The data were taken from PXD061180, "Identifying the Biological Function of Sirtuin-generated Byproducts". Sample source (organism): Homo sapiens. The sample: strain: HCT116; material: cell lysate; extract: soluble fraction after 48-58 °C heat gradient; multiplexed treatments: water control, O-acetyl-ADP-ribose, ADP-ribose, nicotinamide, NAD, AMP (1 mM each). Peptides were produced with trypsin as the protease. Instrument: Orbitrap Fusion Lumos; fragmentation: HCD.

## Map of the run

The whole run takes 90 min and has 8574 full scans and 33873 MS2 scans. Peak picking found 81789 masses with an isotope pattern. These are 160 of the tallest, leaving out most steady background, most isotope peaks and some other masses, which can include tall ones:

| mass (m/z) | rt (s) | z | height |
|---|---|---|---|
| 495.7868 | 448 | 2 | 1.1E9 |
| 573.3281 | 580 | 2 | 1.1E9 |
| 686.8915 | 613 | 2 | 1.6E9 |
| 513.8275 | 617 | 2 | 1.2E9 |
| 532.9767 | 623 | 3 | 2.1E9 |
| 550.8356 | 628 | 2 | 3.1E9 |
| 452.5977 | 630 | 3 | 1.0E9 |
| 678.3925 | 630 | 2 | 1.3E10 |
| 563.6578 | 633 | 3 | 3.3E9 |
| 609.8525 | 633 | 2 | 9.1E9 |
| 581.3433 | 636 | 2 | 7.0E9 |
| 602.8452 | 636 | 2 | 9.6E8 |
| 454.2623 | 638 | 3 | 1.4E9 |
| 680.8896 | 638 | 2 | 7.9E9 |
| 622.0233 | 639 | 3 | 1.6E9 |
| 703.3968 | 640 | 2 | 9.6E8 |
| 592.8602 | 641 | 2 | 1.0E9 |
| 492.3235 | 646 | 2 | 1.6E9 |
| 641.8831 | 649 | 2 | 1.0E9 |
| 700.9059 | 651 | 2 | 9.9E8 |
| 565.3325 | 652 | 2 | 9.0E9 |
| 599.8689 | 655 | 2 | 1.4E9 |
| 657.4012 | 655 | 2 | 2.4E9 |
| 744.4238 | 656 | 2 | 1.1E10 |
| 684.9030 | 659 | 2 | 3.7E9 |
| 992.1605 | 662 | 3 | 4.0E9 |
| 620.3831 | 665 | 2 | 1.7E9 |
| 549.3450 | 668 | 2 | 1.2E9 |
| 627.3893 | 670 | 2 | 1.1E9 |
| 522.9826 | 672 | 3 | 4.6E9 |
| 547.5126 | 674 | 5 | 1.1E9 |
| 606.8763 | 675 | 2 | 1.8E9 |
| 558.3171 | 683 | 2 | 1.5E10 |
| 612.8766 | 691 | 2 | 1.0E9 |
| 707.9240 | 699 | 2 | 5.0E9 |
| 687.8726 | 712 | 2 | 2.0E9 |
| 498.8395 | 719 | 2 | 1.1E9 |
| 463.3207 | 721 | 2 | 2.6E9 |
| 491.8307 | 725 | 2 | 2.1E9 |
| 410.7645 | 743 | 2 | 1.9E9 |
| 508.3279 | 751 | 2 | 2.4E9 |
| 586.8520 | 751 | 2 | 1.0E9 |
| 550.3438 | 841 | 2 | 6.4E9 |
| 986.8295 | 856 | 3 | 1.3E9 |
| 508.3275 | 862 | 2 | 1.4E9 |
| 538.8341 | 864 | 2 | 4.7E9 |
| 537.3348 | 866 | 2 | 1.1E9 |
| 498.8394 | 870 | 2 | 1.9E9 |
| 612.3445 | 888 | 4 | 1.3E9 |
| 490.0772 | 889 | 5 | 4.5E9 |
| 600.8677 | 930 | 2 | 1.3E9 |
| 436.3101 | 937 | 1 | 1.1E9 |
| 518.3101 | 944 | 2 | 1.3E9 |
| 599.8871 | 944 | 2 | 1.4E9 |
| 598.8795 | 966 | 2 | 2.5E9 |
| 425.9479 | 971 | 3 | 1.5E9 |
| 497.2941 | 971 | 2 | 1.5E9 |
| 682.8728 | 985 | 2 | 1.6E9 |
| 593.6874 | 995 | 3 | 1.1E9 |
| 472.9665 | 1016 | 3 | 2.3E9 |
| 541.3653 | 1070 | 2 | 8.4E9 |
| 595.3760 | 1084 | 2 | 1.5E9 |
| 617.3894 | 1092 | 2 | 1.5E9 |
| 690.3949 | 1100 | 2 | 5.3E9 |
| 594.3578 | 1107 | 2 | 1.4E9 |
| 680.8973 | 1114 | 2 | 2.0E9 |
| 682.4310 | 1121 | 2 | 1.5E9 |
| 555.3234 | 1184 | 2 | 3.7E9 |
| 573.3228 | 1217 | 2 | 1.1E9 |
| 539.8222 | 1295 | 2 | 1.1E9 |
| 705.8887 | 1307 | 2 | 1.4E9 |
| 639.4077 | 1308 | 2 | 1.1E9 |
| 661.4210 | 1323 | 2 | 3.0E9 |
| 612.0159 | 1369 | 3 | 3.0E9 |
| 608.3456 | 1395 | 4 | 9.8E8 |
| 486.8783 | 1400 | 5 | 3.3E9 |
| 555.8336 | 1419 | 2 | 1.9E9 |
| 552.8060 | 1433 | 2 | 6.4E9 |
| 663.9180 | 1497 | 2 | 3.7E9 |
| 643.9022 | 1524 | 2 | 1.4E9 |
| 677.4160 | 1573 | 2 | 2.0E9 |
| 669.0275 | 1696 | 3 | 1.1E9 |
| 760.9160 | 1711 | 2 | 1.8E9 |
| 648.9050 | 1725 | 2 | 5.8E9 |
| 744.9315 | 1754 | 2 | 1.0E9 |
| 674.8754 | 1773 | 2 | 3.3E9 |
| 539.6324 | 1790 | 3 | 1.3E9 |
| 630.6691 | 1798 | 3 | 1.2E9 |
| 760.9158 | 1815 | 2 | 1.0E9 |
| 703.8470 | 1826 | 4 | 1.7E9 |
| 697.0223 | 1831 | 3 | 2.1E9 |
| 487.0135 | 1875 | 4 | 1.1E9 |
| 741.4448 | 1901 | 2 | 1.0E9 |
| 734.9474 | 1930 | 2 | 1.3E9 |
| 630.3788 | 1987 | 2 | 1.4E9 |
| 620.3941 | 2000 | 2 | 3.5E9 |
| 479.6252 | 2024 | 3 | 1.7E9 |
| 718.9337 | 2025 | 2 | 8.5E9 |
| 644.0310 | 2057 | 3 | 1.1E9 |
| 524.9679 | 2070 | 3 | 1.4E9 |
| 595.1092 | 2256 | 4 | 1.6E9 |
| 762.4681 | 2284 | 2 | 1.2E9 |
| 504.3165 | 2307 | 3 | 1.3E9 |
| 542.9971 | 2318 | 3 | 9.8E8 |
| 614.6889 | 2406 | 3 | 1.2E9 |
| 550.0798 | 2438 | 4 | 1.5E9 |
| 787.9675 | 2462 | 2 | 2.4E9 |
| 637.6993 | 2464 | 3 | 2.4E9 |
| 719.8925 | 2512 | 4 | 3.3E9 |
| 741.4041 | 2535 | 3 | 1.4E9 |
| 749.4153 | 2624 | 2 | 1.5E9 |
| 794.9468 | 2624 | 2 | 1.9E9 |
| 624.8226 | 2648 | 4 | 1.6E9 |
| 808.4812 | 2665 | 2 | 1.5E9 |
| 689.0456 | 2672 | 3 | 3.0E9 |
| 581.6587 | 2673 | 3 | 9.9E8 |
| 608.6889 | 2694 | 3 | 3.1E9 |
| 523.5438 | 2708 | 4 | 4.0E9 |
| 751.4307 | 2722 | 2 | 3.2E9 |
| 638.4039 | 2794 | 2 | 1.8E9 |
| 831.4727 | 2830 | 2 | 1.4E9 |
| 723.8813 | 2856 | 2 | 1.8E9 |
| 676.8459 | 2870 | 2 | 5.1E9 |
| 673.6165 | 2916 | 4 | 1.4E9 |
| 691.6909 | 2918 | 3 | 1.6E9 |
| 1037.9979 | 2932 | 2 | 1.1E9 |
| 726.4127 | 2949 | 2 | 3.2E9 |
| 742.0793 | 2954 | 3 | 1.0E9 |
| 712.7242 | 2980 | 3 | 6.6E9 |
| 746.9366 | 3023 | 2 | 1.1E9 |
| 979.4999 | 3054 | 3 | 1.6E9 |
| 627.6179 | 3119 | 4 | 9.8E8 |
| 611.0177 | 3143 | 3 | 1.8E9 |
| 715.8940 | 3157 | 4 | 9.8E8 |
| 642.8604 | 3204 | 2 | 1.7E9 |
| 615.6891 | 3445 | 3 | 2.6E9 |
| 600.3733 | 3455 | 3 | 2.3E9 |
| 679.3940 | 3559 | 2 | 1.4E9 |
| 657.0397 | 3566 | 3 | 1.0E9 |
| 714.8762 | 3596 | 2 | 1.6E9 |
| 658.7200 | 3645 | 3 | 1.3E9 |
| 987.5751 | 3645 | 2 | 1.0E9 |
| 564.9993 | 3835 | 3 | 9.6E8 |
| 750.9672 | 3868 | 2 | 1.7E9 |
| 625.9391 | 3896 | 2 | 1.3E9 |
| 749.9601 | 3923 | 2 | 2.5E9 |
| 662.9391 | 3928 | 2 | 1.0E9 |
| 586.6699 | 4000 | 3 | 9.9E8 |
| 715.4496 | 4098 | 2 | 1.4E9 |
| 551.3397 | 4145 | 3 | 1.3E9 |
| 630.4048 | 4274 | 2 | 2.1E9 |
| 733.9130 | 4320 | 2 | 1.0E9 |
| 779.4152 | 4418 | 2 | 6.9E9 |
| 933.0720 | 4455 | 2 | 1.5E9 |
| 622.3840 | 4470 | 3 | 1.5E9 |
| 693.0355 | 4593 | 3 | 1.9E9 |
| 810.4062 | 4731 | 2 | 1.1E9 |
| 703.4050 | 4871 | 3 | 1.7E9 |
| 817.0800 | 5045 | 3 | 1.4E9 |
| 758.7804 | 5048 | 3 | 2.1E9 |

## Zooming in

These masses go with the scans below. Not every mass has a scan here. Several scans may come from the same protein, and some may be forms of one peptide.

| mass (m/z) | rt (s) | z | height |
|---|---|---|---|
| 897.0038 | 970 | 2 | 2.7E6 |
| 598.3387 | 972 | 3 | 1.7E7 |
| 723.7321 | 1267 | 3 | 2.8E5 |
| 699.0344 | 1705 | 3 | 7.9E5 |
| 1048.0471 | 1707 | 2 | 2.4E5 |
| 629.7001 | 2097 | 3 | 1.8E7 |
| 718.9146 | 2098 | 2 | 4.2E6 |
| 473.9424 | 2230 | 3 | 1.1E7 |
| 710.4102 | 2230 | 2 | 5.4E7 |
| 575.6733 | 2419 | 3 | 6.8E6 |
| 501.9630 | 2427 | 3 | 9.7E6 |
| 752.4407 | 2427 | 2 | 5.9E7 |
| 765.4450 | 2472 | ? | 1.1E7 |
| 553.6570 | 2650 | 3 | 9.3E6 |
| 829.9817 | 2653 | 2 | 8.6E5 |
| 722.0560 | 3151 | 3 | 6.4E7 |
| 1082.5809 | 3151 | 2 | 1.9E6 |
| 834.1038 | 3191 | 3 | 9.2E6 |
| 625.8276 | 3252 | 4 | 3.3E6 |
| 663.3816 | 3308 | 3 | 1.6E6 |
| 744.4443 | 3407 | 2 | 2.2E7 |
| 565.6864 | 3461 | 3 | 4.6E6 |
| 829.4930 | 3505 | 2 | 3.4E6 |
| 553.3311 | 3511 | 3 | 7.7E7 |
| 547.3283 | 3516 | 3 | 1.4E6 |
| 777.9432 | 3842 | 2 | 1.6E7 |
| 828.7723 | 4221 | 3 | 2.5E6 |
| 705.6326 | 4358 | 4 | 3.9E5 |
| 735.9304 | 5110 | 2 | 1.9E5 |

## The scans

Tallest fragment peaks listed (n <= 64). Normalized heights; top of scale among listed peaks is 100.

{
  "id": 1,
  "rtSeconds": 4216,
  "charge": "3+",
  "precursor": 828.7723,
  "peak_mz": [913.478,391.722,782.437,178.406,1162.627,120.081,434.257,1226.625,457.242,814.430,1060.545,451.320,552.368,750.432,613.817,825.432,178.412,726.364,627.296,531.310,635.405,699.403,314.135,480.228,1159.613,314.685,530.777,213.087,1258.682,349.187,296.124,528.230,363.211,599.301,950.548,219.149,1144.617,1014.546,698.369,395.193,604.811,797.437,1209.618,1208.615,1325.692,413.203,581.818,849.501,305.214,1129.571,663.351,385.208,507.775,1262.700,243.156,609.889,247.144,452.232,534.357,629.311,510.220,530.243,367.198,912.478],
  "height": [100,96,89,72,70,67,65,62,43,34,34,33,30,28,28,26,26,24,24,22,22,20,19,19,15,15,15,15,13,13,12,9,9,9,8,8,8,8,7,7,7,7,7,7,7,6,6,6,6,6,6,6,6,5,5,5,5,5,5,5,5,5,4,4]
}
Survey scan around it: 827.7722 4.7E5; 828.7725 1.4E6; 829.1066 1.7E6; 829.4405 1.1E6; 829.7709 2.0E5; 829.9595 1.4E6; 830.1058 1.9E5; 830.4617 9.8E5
Leading candidate: [TMTpro]-EPPPGMFVVPDTVDM[Oxidation]TK[TMTpro] 0.99
Annotated peaks: 451.320 = y1; 552.368 = y2; 699.403 = y3; 814.430 = y4; 1014.546 = y6; 507.775 = y6²⁺; 1129.571 = y7; 1226.625 = y8; 613.817 = y8²⁺; 1325.692 = y9; 663.351 = y9²⁺; 434.257 = b1; 531.310 = b2; 782.437 = b5; 913.478 = b6; 1060.545 = b7; 1159.613 = b8; 1258.682 = b9; 534.357 = y2-H2O; 635.405 = y3-CH4SO; 750.432 = y4-CH4SO; 849.501 = y5-CH4SO; 950.548 = y6-CH4SO; 1162.627 = y8-CH4SO; 1208.615 = y8-H2O; 581.818 = y8-CH4SO²⁺; 604.811 = y8-H2O²⁺; 213.087 = internal PD; 219.149 = internal FV-CO; 247.144 = internal FV; 296.124 = internal PDT-H2O; 314.135 = internal PDT; 349.187 = internal PPPG; 413.203 = internal VPDT; 480.228 = internal PPPGM; 528.230 = internal PDTVD; 530.243 = internal PPGMF; 627.296 = internal PPPGMF; 629.311 = internal PPGMFV; 120.081 = F immonium; 305.214 = whole tag; 1209.618 = y8-H2O+i

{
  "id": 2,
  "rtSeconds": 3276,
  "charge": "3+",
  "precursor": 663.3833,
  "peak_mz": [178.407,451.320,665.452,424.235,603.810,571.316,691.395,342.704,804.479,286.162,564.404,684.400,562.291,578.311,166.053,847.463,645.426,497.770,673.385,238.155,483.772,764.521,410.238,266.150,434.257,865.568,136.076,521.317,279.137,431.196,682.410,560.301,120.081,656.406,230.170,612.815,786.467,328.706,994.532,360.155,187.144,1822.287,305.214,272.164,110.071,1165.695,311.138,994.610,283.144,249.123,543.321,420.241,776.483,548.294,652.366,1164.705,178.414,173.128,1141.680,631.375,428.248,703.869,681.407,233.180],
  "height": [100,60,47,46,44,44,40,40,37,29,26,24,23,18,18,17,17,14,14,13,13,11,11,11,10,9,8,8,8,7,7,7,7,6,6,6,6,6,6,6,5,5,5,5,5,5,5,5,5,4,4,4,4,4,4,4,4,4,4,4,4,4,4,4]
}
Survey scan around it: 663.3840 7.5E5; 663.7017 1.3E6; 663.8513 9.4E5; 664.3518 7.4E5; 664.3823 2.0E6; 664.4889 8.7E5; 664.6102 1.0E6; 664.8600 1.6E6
Leading candidate: [TMTpro]-EHLYFETVTIK[TMTpro] 0.99
Annotated peaks: 451.320 = y1; 564.404 = y2; 665.452 = y3; 764.521 = y4; 865.568 = y5; 994.610 = y6; 1141.680 = y7; 434.257 = b1; 571.316 = b2; 286.162 = b2²⁺; 684.400 = b3; 342.704 = b3²⁺; 847.463 = b4; 424.235 = b4²⁺; 994.532 = b5; 497.770 = b5²⁺; 562.291 = b6²⁺; 612.815 = b7²⁺; 603.810 = b7-H2O²⁺; 703.869 = b9-H2O²⁺; 543.321 = a2; 656.406 = a3; 283.144 = internal YF-CO; 311.138 = internal YF; 110.071 = H immonium; 120.081 = F immonium; 136.076 = Y immonium; 305.214 = whole tag

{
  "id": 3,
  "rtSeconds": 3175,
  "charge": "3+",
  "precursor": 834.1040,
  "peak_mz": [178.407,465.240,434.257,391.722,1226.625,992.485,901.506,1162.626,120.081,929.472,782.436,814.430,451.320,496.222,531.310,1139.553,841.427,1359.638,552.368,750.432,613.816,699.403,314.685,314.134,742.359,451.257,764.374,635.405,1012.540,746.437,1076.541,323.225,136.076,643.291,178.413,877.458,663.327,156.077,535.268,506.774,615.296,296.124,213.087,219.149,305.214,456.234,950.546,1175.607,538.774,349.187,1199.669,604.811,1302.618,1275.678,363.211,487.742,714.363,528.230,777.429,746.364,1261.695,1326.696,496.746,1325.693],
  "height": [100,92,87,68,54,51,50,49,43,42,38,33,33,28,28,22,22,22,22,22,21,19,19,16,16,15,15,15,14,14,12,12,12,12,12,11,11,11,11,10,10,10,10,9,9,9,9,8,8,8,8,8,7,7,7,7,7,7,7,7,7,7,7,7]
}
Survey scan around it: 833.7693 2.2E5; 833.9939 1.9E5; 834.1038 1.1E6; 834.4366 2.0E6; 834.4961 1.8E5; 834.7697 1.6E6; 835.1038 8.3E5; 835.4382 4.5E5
Against scan 1, the neutral mass is about 16.00 Da heavier. The peaks in common include scan 1's b5, y1, y2, y3, y4, y8, y8²⁺ and y9. Moved by the same mass: scan 1's b6 to 929.472, b7 to 1076.541, b8 to 1175.607.
Leading candidate: [TMTpro]-EPPPGM[Oxidation]FVVPDTVDM[Oxidation]TK[TMTpro] 0.99
Annotated peaks: 451.320 = y1; 552.368 = y2; 699.403 = y3; 814.430 = y4; 1226.625 = y8; 613.816 = y8²⁺; 1325.693 = y9; 434.257 = b1; 531.310 = b2; 782.436 = b5; 929.472 = b6; 1076.541 = b7; 1175.607 = b8; 635.405 = y3-CH4SO; 750.432 = y4-CH4SO; 950.546 = y6-CH4SO; 1162.626 = y8-CH4SO; 604.811 = y8-H2O²⁺; 1261.695 = y9-CH4SO; 1012.540 = b7-CH4SO; 296.124 = internal PDT-H2O; 314.134 = internal PDT; 349.187 = internal PPPG; 496.222 = internal PPPGM[Oxidation]; 528.230 = internal PDTVD; 643.291 = internal PPPGM[Oxidation]F; 120.081 = F immonium; 305.214 = whole tag; 1326.696 = y9+i

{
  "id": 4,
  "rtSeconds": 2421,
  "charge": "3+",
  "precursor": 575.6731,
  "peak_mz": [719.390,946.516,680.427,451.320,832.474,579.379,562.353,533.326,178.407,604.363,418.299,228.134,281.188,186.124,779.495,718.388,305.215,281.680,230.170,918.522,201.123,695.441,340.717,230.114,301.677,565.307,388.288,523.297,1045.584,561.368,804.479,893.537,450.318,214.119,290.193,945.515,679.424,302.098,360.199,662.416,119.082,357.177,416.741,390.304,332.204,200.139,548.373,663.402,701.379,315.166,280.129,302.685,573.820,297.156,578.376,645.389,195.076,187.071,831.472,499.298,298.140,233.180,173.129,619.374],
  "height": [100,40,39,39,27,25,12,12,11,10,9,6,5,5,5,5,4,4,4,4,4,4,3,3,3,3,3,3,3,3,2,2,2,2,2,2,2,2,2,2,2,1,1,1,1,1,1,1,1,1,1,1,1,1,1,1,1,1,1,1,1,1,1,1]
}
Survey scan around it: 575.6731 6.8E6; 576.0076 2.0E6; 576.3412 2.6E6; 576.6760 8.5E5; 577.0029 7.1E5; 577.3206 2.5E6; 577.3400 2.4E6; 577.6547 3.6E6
Leading candidate: [TMTpro]-IDADINVTQK[TMTpro] 0.99
Annotated peaks: 451.320 = y1; 579.379 = y2; 290.193 = y2²⁺; 680.427 = y3; 340.717 = y3²⁺; 779.495 = y4; 893.537 = y5; 418.299 = b1; 533.326 = b2; 604.363 = b3; 719.390 = b4; 832.474 = b5; 946.516 = b6; 1045.584 = b7; 561.368 = y2-H2O; 562.353 = y2-NH3; 281.680 = y2-NH3²⁺; 662.416 = y3-H2O; 663.402 = y3-NH3; 332.204 = y3-NH3²⁺; 701.379 = b4-H2O; 390.304 = a1; 804.479 = a5; 918.522 = a6; 173.129 = internal VT-CO; 186.124 = internal NV-CO; 187.071 = internal DA; 200.139 = internal IN-CO; 201.123 = internal VT; 214.119 = internal NV; 228.134 = internal IN; 230.114 = internal TQ; 297.156 = internal NVT-H2O; 302.098 = internal DAD; 315.166 = internal NVT; 305.215 = whole tag

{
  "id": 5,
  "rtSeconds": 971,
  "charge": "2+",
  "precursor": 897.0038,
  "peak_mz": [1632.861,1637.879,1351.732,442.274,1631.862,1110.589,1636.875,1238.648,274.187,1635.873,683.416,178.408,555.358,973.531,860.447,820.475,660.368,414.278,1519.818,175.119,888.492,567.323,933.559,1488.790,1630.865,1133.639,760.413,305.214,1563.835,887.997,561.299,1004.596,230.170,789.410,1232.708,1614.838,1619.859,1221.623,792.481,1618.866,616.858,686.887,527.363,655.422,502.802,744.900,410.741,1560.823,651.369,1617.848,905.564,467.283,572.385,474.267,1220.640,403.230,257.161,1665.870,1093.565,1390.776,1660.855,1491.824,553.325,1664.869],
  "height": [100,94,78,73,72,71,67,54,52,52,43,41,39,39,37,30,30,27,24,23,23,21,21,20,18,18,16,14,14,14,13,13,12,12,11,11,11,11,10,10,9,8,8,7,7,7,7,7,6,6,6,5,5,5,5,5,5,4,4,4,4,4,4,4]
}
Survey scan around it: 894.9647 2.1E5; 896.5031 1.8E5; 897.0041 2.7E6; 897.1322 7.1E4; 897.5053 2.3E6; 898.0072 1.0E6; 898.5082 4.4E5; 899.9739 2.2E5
Leading candidate: [TMTpro]-HLQHLAEVSAEVR 0.99
Annotated peaks: 175.119 = y1; 274.187 = y2; 403.230 = y3; 474.267 = y4; 561.299 = y5; 660.368 = y6; 789.410 = y7; 860.447 = y8; 973.531 = y9; 1110.589 = y10; 1238.648 = y11; 1351.732 = y12; 442.274 = b1; 555.358 = b2; 683.416 = b3; 820.475 = b4; 933.559 = b5; 1004.596 = b6; 502.802 = b6²⁺; 1133.639 = b7; 567.323 = b7²⁺; 1232.708 = b8; 616.858 = b8²⁺; 1390.776 = b10; 1519.818 = b11; 760.413 = b11²⁺; 257.161 = y2-NH3; 1093.565 = y10-NH3; 1220.640 = y11-H2O; 1221.623 = y11-NH3; 651.369 = b9-H2O²⁺; 686.887 = b10-H2O²⁺; 414.278 = a1; 527.363 = a2; 655.422 = a3; 792.481 = a4; 905.564 = a5; 1491.824 = a11; 887.997 = p-H2O²⁺; 888.492 = p-NH3²⁺; 305.214 = whole tag

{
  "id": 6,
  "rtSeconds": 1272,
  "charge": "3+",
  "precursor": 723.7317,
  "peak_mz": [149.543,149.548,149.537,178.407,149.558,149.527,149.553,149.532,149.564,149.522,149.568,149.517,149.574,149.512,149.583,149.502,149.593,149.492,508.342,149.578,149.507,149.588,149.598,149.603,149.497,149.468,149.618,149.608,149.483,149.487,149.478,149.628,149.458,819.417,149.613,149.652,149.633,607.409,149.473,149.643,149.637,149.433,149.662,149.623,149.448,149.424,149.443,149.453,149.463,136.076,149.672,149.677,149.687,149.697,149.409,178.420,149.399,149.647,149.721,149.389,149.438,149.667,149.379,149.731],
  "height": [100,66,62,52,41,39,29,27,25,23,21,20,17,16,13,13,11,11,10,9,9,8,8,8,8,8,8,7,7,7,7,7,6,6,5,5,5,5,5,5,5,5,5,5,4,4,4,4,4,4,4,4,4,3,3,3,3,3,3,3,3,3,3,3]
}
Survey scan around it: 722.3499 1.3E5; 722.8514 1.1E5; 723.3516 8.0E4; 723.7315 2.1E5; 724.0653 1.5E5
Leading candidate: [TMTpro]-SPDSQYLATGTHVGK[TMTpro] 0.30
Annotated peaks: 508.342 = y2; 607.409 = y3; 819.417 = b5; 136.076 = Y immonium

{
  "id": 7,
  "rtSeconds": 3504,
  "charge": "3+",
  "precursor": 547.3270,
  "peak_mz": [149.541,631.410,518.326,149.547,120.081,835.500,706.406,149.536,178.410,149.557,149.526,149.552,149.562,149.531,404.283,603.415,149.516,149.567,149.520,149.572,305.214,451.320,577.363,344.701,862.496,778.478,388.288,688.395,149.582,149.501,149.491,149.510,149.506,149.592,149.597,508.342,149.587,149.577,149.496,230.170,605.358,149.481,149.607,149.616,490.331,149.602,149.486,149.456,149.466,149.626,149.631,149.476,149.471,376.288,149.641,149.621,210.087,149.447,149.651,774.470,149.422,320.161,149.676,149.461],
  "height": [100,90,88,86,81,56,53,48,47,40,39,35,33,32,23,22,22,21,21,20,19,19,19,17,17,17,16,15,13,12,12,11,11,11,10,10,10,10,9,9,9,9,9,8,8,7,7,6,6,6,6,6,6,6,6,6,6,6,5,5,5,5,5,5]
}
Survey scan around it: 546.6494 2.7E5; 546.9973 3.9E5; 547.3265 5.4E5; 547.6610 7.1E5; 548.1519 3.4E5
Leading candidate: [TMTpro]-VNIFGVES[Dehydrated]GK[TMTpro] 0.85; [TMTpro]-VNIFGVE[Dehydrated]SGK[TMTpro] 0.05
The peaks do not settle the modification site.
Annotated peaks (first sequence): 451.320 = y1; 508.342 = y2; 577.363 = y3; 706.406 = y4; 862.496 = y6; 404.283 = b1; 518.326 = b2; 631.410 = b3; 778.478 = b4; 835.500 = b5; 688.395 = y4-H2O; 344.701 = y4-H2O²⁺; 376.288 = a1; 490.331 = a2; 603.415 = a3; 120.081 = F immonium; 305.214 = whole tag

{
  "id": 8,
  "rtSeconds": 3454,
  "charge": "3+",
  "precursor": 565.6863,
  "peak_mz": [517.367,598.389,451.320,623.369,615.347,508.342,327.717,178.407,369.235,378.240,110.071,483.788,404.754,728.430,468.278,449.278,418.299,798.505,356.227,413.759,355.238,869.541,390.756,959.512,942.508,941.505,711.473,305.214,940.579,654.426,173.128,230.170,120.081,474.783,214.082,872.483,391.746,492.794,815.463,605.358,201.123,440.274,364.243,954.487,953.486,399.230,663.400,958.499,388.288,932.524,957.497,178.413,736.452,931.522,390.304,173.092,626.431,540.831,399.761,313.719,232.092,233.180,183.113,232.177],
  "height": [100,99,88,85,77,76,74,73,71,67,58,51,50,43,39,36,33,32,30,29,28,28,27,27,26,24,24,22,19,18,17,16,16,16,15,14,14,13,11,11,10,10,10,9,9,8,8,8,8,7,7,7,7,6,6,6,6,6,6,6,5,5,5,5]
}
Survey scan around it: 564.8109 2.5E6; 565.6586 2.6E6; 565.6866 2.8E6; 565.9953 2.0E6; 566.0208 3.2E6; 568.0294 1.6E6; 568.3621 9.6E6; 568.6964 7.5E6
Leading candidate: [TMTpro]-LVHTAASLFK[TMTpro] 0.99
Annotated peaks: 451.320 = y1; 598.389 = y2; 711.473 = y3; 798.505 = y4; 869.541 = y5; 940.579 = y6; 418.299 = b1; 517.367 = b2; 654.426 = b3; 327.717 = b3²⁺; 378.240 = b4²⁺; 413.759 = b5²⁺; 449.278 = b6²⁺; 492.794 = b7²⁺; 369.235 = b4-H2O²⁺; 404.754 = b5-H2O²⁺; 440.274 = b6-H2O²⁺; 483.788 = b7-H2O²⁺; 390.304 = a1; 626.431 = a3; 173.092 = internal TA; 173.128 = internal SL-CO; 183.113 = internal SL-H2O; 201.123 = internal SL; 110.071 = H immonium; 120.081 = F immonium; 305.214 = whole tag

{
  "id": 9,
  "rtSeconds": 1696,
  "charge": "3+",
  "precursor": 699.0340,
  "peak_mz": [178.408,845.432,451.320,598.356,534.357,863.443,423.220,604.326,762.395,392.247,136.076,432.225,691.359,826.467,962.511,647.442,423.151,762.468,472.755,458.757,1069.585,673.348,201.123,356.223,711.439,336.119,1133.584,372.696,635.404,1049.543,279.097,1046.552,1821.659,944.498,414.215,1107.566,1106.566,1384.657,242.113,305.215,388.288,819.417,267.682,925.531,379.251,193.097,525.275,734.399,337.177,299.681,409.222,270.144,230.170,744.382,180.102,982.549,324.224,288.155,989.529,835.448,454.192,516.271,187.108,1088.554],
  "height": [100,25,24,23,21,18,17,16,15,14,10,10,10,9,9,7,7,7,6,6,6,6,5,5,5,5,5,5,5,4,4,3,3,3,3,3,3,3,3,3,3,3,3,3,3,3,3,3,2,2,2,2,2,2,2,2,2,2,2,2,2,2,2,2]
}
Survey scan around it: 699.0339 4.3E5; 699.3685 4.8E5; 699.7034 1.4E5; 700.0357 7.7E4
Leading candidate: [TMTpro]-SPDSATVSGYDIM[Oxidation]K[TMTpro] 0.99
Annotated peaks: 451.320 = y1; 598.356 = y2; 299.681 = y2²⁺; 711.439 = y3; 356.223 = y3²⁺; 826.467 = y4; 989.529 = y5; 1046.552 = y6; 1133.584 = y7; 392.247 = b1; 604.326 = b3; 691.359 = b4; 762.395 = b5; 863.443 = b6; 962.511 = b7; 1049.543 = b8; 1106.566 = b9; 1384.657 = b11; 534.357 = y2-CH4SO; 267.682 = y2-CH4SO²⁺; 647.442 = y3-CH4SO; 324.224 = y3-CH4SO²⁺; 762.468 = y4-CH4SO; 925.531 = y5-CH4SO; 982.549 = y6-CH4SO; 1069.585 = y7-CH4SO; 673.348 = b4-H2O; 744.382 = b5-H2O; 845.432 = b6-H2O; 944.498 = b7-H2O; 1088.554 = b9-H2O; 734.399 = a5; 835.448 = a6; 187.108 = internal VS; 201.123 = internal TV; 270.144 = internal TVS-H2O; 279.097 = internal YD; 288.155 = internal TVS; 336.119 = internal GYD; 423.151 = internal SGYD; 136.076 = Y immonium; 305.215 = whole tag; 1107.566 = b9+i

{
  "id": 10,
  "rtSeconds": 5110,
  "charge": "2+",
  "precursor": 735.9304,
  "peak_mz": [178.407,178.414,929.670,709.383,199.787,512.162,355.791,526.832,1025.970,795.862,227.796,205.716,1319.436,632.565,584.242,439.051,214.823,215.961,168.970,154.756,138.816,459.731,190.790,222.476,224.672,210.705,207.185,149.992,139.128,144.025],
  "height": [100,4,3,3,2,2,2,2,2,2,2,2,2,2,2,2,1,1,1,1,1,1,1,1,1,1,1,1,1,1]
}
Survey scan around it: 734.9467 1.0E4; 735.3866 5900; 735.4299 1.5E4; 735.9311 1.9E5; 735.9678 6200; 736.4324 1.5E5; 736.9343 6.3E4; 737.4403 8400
Leading candidate: none found

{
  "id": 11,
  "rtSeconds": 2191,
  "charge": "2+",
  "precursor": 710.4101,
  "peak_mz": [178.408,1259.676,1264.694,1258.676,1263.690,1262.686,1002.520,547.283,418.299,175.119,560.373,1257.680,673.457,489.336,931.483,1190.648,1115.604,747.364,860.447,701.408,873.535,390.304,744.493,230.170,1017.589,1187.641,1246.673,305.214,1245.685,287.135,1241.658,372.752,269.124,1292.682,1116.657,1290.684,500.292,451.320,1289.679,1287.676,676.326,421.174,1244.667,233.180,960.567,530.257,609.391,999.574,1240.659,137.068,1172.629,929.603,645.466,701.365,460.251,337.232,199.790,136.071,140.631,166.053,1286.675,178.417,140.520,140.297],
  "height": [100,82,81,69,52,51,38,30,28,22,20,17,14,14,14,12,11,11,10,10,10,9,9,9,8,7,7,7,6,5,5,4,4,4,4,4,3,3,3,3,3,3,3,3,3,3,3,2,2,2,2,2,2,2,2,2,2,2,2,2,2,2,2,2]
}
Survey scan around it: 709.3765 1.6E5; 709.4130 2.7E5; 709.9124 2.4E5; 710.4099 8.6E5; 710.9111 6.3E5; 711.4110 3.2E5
Leading candidate: [TMTpro]-LAAIAESGVER 0.99
Annotated peaks: 175.119 = y1; 460.251 = y4; 547.283 = y5; 676.326 = y6; 747.364 = y7; 860.447 = y8; 931.483 = y9; 1002.520 = y10; 418.299 = b1; 489.336 = b2; 560.373 = b3; 673.457 = b4; 744.493 = b5; 873.535 = b6; 960.567 = b7; 1017.589 = b8; 1116.657 = b9; 287.135 = y2-NH3; 530.257 = y5-NH3; 999.574 = b8-H2O; 390.304 = a1; 645.466 = a4; 701.408 = p-H2O²⁺; 305.214 = whole tag

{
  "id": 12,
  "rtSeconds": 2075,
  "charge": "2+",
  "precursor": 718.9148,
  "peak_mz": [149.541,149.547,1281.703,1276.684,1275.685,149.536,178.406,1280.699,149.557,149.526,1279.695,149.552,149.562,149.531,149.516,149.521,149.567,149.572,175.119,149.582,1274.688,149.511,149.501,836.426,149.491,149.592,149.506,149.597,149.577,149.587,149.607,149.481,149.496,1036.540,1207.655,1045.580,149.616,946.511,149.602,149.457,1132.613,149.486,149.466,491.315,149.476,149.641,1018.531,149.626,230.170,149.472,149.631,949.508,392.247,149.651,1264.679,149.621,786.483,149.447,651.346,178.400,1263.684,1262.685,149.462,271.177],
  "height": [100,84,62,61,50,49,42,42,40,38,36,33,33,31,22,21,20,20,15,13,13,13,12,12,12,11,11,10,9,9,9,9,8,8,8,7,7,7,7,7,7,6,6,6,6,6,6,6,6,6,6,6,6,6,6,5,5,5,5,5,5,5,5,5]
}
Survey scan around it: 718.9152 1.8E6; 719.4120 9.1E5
Leading candidate: [TMTpro]-SVC[Carbamidomethyl]GQISIIR 0.90
Annotated peaks: 175.119 = y1; 786.483 = y7; 946.511 = y8; 1045.580 = y9; 392.247 = b1; 491.315 = b2; 651.346 = b3; 836.426 = b5; 949.508 = b6; 1036.540 = b7; 271.177 = y2-NH3; 1018.531 = b7-H2O

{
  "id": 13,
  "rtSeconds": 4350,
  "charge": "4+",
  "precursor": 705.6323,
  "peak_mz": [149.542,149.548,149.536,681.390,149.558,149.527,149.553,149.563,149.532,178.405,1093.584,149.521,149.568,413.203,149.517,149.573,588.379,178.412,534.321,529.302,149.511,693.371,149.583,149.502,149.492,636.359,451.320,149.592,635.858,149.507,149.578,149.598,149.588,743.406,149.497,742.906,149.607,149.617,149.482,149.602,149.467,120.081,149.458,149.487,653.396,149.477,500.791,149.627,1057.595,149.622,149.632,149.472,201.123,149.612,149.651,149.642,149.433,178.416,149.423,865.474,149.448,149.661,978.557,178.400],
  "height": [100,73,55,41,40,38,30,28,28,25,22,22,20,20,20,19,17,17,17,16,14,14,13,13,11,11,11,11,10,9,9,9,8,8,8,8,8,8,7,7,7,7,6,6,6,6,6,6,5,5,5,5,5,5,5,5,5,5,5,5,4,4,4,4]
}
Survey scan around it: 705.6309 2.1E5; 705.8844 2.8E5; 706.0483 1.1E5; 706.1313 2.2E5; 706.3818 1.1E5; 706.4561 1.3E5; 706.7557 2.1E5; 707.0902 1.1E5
Leading candidate: [TMTpro]-TQFPSLDIEVDGGVGPDTVHK[TMTpro] 0.99
Annotated peaks: 451.320 = y1; 588.379 = y2; 500.791 = y6²⁺; 1057.595 = y7; 529.302 = y7²⁺; 635.858 = y10²⁺; 693.371 = y11²⁺; 742.906 = y12²⁺; 534.321 = b2; 681.390 = b3; 865.474 = b5; 978.557 = b6; 1093.584 = b7; 653.396 = a3; 120.081 = F immonium; 636.359 = y10²⁺+i; 743.406 = y12²⁺+i

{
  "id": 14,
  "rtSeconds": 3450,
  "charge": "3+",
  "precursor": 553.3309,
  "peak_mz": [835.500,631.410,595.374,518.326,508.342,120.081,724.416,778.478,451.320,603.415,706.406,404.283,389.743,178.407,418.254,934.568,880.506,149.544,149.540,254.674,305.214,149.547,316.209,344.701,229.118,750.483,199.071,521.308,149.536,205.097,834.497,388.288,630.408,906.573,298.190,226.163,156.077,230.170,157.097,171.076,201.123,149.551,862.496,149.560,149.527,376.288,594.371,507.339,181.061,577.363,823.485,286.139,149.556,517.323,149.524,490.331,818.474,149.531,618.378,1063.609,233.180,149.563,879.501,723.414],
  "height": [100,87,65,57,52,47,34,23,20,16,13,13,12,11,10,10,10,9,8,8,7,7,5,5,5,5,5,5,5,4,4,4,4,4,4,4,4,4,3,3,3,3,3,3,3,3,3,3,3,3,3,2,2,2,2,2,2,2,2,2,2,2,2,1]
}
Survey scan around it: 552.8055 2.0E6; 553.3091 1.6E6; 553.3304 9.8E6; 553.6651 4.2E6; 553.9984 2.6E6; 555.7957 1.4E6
Against scan 7, the neutral mass is about 18.01 Da heavier. Recurring here: scan 7's b1, b2, b3, b4, b5, y1 and y2. Shifted by that mass: scan 7's y3 to 595.374, y4 to 724.416, y6 to 880.506.
Leading candidate: [TMTpro]-VNIFGVESGK[TMTpro] 0.99
Annotated peaks: 451.320 = y1; 226.163 = y1²⁺; 508.342 = y2; 254.674 = y2²⁺; 595.374 = y3; 298.190 = y3²⁺; 724.416 = y4; 823.485 = y5; 880.506 = y6; 404.283 = b1; 518.326 = b2; 631.410 = b3; 778.478 = b4; 835.500 = b5; 934.568 = b6; 1063.609 = b7; 577.363 = y3-H2O; 706.406 = y4-H2O; 862.496 = y6-H2O; 818.474 = b5-NH3; 376.288 = a1; 490.331 = a2; 603.415 = a3; 750.483 = a4; 906.573 = a6; 157.097 = internal GV; 201.123 = internal VE-CO; 205.097 = internal FG; 229.118 = internal VE; 286.139 = internal GVE; 120.081 = F immonium; 305.214 = whole tag

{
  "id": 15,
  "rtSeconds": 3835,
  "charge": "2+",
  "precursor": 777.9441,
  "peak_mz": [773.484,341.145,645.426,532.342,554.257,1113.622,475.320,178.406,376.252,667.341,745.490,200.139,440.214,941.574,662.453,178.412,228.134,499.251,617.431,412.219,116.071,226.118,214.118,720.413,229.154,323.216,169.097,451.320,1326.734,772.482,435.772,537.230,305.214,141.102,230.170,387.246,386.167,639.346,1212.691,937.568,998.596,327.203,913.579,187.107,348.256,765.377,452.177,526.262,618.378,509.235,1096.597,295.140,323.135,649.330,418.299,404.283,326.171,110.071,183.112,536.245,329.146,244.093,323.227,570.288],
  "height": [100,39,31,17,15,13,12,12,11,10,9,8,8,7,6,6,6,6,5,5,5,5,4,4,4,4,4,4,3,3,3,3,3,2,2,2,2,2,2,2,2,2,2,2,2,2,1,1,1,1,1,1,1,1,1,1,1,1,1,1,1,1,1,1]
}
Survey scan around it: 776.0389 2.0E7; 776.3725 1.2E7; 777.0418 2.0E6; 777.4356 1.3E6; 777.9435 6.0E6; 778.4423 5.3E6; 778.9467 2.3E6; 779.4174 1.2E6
Leading candidate: [TMTpro]-AVGLQPAGDVNLP 0.99
Annotated peaks: 116.071 = y1; 229.154 = y2; 376.252 = b1; 475.320 = b2; 532.342 = b3; 645.426 = b4; 773.484 = b5; 941.574 = b7; 998.596 = b8; 1113.622 = b9; 1212.691 = b10; 1326.734 = b11; 326.171 = y3-NH3; 667.341 = y7-H2O; 765.377 = y8-NH3; 1096.597 = b9-NH3; 348.256 = a1; 617.431 = a4; 745.490 = a5; 913.579 = a7; 141.102 = internal PA-CO; 169.097 = internal PA; 200.139 = internal NL-CO; 214.118 = internal VN; 226.118 = internal QP; 228.134 = internal NL; 244.093 = internal AGD; 327.203 = internal VNL; 329.146 = internal DVN; 341.145 = internal PAGD; 386.167 = internal GDVN; 440.214 = internal PAGDV; 554.257 = internal PAGDVN; 305.214 = whole tag

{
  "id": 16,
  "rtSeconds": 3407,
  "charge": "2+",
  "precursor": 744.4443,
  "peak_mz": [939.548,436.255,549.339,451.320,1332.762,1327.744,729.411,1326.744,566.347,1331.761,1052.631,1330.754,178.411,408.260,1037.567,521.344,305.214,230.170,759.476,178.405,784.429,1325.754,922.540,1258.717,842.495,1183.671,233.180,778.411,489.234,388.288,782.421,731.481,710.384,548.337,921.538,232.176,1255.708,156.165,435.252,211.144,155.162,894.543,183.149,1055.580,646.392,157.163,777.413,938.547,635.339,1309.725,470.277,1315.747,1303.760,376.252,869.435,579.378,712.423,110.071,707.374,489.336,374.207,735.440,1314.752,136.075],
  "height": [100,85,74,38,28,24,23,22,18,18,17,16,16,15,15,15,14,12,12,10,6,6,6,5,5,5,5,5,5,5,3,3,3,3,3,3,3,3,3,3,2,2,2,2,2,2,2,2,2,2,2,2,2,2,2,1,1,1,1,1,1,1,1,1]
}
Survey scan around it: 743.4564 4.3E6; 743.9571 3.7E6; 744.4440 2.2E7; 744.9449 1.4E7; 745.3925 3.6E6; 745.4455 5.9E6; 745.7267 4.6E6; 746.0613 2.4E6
Leading candidate: [TMTpro]-MIPLYDK[TMTpro] 0.99
Annotated peaks: 451.320 = y1; 566.347 = y2; 729.411 = y3; 842.495 = y4; 939.548 = y5; 470.277 = y5²⁺; 1052.631 = y6; 436.255 = b1; 549.339 = b2; 646.392 = b3; 759.476 = b4; 922.540 = b5; 1037.567 = b6; 548.337 = y2-H2O; 921.538 = y5-H2O; 408.260 = a1; 521.344 = a2; 731.481 = a4; 894.543 = a5; 735.440 = p-H2O²⁺; 183.149 = internal IP-CO; 211.144 = internal IP; 374.207 = internal PLY; 489.234 = internal PLYD; 136.075 = Y immonium; 305.214 = whole tag

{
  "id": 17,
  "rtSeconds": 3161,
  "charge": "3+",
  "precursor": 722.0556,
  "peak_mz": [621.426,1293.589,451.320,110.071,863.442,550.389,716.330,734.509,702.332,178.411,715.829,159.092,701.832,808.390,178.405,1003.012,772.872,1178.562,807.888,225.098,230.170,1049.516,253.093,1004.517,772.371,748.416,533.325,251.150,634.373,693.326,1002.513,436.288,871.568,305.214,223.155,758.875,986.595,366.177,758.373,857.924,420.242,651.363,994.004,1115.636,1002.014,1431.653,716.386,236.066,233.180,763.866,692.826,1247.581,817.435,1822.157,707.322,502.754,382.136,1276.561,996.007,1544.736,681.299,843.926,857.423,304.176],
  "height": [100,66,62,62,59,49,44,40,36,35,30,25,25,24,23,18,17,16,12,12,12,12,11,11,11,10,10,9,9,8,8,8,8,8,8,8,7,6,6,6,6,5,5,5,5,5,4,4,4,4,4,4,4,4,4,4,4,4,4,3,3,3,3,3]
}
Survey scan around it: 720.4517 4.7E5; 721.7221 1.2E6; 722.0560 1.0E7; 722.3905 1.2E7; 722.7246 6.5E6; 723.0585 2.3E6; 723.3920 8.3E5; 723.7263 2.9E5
Leading candidate: [TMTpro]-N[Deamidated]LTNDWEDHLAVK[TMTpro] 0.99
Annotated peaks: 451.320 = y1; 550.389 = y2; 621.426 = y3; 734.509 = y4; 871.568 = y5; 436.288 = y5²⁺; 986.595 = y6; 1115.636 = y7; 651.363 = y8²⁺; 420.242 = b1; 533.325 = b2; 634.373 = b3; 748.416 = b4; 863.442 = b5; 1049.516 = b6; 1178.562 = b7; 1293.589 = b8; 715.829 = b9²⁺; 772.371 = b10²⁺; 807.888 = b11²⁺; 857.423 = b12²⁺; 1276.561 = b8-NH3; 707.322 = b9-NH3²⁺; 716.386 = p-NH3³⁺; 223.155 = internal HL-CO; 225.098 = internal DH-CO; 251.150 = internal HL; 253.093 = internal DH; 366.177 = internal DHL; 382.136 = internal EDH; 110.071 = H immonium; 159.092 = W immonium; 305.214 = whole tag; 716.330 = b9²⁺+i; 772.872 = b10²⁺+i; 808.390 = b11²⁺+i; 857.924 = b12²⁺+i

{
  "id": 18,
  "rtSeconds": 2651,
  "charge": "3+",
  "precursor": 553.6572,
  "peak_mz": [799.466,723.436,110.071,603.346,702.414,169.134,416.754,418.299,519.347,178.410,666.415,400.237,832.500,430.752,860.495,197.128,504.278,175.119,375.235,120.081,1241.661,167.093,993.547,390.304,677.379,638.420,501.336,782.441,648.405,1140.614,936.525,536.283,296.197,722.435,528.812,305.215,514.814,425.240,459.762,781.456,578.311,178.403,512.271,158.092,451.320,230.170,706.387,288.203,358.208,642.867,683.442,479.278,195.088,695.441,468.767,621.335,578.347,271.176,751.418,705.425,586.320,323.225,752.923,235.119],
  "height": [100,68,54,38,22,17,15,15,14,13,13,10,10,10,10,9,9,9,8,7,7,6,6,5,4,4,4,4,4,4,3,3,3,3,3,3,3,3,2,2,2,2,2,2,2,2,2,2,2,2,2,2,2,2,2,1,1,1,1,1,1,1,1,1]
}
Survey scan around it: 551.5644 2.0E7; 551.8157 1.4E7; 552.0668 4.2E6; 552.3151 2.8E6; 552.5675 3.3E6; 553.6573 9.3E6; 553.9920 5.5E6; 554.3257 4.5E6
Leading candidate: [TMTpro]-ITFGHPVVESLR 0.99
Annotated peaks: 175.119 = y1; 288.203 = y2; 375.235 = y3; 504.278 = y4; 603.346 = y5; 702.414 = y6; 799.466 = y7; 400.237 = y7²⁺; 936.525 = y8; 468.767 = y8²⁺; 993.547 = y9; 1140.614 = y10; 1241.661 = y11; 621.335 = y11²⁺; 418.299 = b1; 519.347 = b2; 666.415 = b3; 723.436 = b4; 860.495 = b5; 430.752 = b5²⁺; 479.278 = b6²⁺; 528.812 = b7²⁺; 578.347 = b8²⁺; 642.867 = b9²⁺; 158.092 = y1-NH3; 271.176 = y2-NH3; 358.208 = y3-NH3; 586.320 = y5-NH3; 781.456 = y7-H2O; 782.441 = y7-NH3; 459.762 = y8-H2O²⁺; 501.336 = b2-H2O; 648.405 = b3-H2O; 705.425 = b4-H2O; 677.379 = b10-H2O²⁺; 390.304 = a1; 638.420 = a3; 695.441 = a4; 832.500 = a5; 167.093 = internal GH-CO; 169.134 = internal PV-CO; 195.088 = internal GH; 197.128 = internal PV; 235.119 = internal HP; 296.197 = internal PVV; 425.240 = internal PVVE; 512.271 = internal PVVES; 110.071 = H immonium; 120.081 = F immonium; 305.215 = whole tag

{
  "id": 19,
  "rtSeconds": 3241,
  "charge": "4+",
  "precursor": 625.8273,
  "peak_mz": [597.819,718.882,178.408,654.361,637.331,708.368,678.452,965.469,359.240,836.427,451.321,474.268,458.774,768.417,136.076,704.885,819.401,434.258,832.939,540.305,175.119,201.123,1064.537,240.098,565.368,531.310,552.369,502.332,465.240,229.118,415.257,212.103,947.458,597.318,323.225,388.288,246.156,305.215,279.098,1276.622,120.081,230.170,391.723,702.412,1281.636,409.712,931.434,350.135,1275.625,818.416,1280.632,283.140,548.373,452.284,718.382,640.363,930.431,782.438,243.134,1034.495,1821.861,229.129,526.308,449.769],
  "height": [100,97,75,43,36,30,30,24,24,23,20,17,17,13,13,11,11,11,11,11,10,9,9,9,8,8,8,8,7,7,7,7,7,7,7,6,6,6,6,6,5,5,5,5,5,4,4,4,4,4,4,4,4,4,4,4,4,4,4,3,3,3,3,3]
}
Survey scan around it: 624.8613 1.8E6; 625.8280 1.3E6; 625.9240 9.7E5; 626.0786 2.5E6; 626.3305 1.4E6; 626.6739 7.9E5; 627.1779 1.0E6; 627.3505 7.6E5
Same neutral mass as scan 3, at another charge. Recurring here: that scan's b1, b2, b5, y1 and y2.
Leading candidate: [TMTpro]-EPPPGM[Oxidation]FVVPDTVDM[Oxidation]TK[TMTpro] 0.90
Annotated peaks: 451.321 = y1; 552.369 = y2; 434.258 = b1; 531.310 = b2; 782.438 = b5; 120.081 = F immonium; 305.215 = whole tag

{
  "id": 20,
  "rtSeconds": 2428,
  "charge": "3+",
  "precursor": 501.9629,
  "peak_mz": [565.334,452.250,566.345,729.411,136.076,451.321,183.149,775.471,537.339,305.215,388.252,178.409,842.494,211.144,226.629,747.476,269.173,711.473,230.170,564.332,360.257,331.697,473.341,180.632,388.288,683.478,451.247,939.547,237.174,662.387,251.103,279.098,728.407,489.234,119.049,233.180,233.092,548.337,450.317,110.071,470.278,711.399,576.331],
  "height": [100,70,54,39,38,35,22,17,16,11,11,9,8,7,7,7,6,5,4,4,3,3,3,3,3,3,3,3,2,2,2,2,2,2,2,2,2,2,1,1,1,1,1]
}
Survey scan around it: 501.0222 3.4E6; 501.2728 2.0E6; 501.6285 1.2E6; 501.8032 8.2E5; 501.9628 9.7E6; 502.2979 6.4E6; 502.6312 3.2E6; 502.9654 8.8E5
Against scan 16, the neutral mass is about 15.99 Da heavier. Recurring here: that scan's y1, y2, y3, y4, y5 and y5²⁺. Shifted by that mass: that scan's b1 to 452.250, b2 to 565.334, b3 to 662.387, b4 to 775.471.
Leading candidate: [TMTpro]-M[Oxidation]IPLYDK[TMTpro] 0.99
Annotated peaks: 451.321 = y1; 566.345 = y2; 729.411 = y3; 842.494 = y4; 939.547 = y5; 470.278 = y5²⁺; 452.250 = b1; 565.334 = b2; 662.387 = b3; 775.471 = b4; 548.337 = y2-H2O; 711.399 = y3-H2O; 711.473 = b4-CH4SO; 537.339 = a2; 747.476 = a4; 183.149 = internal IP-CO; 211.144 = internal IP; 251.103 = internal YD-CO; 279.098 = internal YD; 489.234 = internal PLYD; 136.076 = Y immonium; 305.215 = whole tag

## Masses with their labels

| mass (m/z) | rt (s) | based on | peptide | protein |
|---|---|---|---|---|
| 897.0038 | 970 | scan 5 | [TMTpro]-HLQHLAEVSAEVR | ZWINT |
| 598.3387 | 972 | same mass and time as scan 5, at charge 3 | [TMTpro]-HLQHLAEVSAEVR | ZWINT |
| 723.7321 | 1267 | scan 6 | [TMTpro]-SPDSQYLATGTHVGK[TMTpro] (only a guess) | SKIC8, if the peptide is right |
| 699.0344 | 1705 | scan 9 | [TMTpro]-SPDSATVSGYDIM[Oxidation]K[TMTpro] | MPRIP |
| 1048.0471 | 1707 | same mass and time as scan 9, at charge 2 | [TMTpro]-SPDSATVSGYDIM[Oxidation]K[TMTpro] | MPRIP |
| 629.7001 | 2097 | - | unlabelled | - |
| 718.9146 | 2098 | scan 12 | [TMTpro]-SVC[Carbamidomethyl]GQISIIR | NOMO3 (or a close relative) |
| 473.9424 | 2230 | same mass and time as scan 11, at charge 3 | [TMTpro]-LAAIAESGVER | PSMB6 |
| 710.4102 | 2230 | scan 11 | [TMTpro]-LAAIAESGVER | PSMB6 |
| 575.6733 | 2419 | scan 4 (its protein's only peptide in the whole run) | [TMTpro]-IDADINVTQK[TMTpro] | RABL2A (rests on one peptide) |
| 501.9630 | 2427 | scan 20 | [TMTpro]-M[Oxidation]IPLYDK[TMTpro] | NOMO3 (or a close relative) |
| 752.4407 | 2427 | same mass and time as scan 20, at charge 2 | [TMTpro]-M[Oxidation]IPLYDK[TMTpro] | NOMO3 (or a close relative) |
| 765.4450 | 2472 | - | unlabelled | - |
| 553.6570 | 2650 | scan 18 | [TMTpro]-ITFGHPVVESLR | RPE (or a close relative) |
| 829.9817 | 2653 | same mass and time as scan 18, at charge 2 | [TMTpro]-ITFGHPVVESLR | RPE (or a close relative) |
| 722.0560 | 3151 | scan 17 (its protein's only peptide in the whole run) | [TMTpro]-N[Deamidated]LTNDWEDHLAVK[TMTpro] | HSP90AA2P (rests on one peptide) |
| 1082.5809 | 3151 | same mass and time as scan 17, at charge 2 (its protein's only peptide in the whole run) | [TMTpro]-N[Deamidated]LTNDWEDHLAVK[TMTpro] | HSP90AA2P (rests on one peptide) |
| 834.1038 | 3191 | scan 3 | [TMTpro]-EPPPGM[Oxidation]FVVPDTVDM[Oxidation]TK[TMTpro] | UBE2Z |
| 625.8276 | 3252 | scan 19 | [TMTpro]-EPPPGM[Oxidation]FVVPDTVDM[Oxidation]TK[TMTpro] | UBE2Z |
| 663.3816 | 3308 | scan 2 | [TMTpro]-EHLYFETVTIK[TMTpro] | NOMO3 (or a close relative) |
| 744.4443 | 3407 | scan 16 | [TMTpro]-MIPLYDK[TMTpro] | NOMO3 (or a close relative) |
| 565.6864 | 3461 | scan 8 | [TMTpro]-LVHTAASLFK[TMTpro] | PSMB6 |
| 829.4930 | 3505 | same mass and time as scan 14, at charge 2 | [TMTpro]-VNIFGVESGK[TMTpro] | SKIC8 |
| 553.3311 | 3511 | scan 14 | [TMTpro]-VNIFGVESGK[TMTpro] | SKIC8 |
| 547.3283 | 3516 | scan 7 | [TMTpro]-VNIFGVES[Dehydrated]GK[TMTpro] (site uncertain) | SKIC8 |
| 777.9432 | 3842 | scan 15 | [TMTpro]-AVGLQPAGDVNLP | ZWINT |
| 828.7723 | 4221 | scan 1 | [TMTpro]-EPPPGMFVVPDTVDM[Oxidation]TK[TMTpro] | UBE2Z |
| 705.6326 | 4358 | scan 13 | [TMTpro]-TQFPSLDIEVDGGVGPDTVHK[TMTpro] | RPE |
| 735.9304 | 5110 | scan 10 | unlabelled | - |

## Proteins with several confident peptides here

- Scans 2, 12, 16 and 20: 3 peptides of BOS complex subunit NOMO3 (NOMO3, P69849). These scans cover residues 79-85, 382-392 and 409-418 of its 1222 residues. Each could also come from a close relative.
- Scans 5 and 15: 2 peptides of Outer kinetochore KNL1 complex subunit ZWINT (ZWINT, O95229). These scans cover residues 163-175 and 265-277 of its 277 residues.
- Scans 8 and 11: 2 peptides of Proteasome subunit beta type-6 (PSMB6, P28072). These scans cover residues 109-118 and 210-220 of its 239 residues.
- Scans 13 and 18: 2 peptides of Ribulose-phosphate 3-epimerase (RPE, Q96AT9). These scans cover residues 47-58 and 165-185 of its 228 residues. 1 of the peptides could also come from a close relative.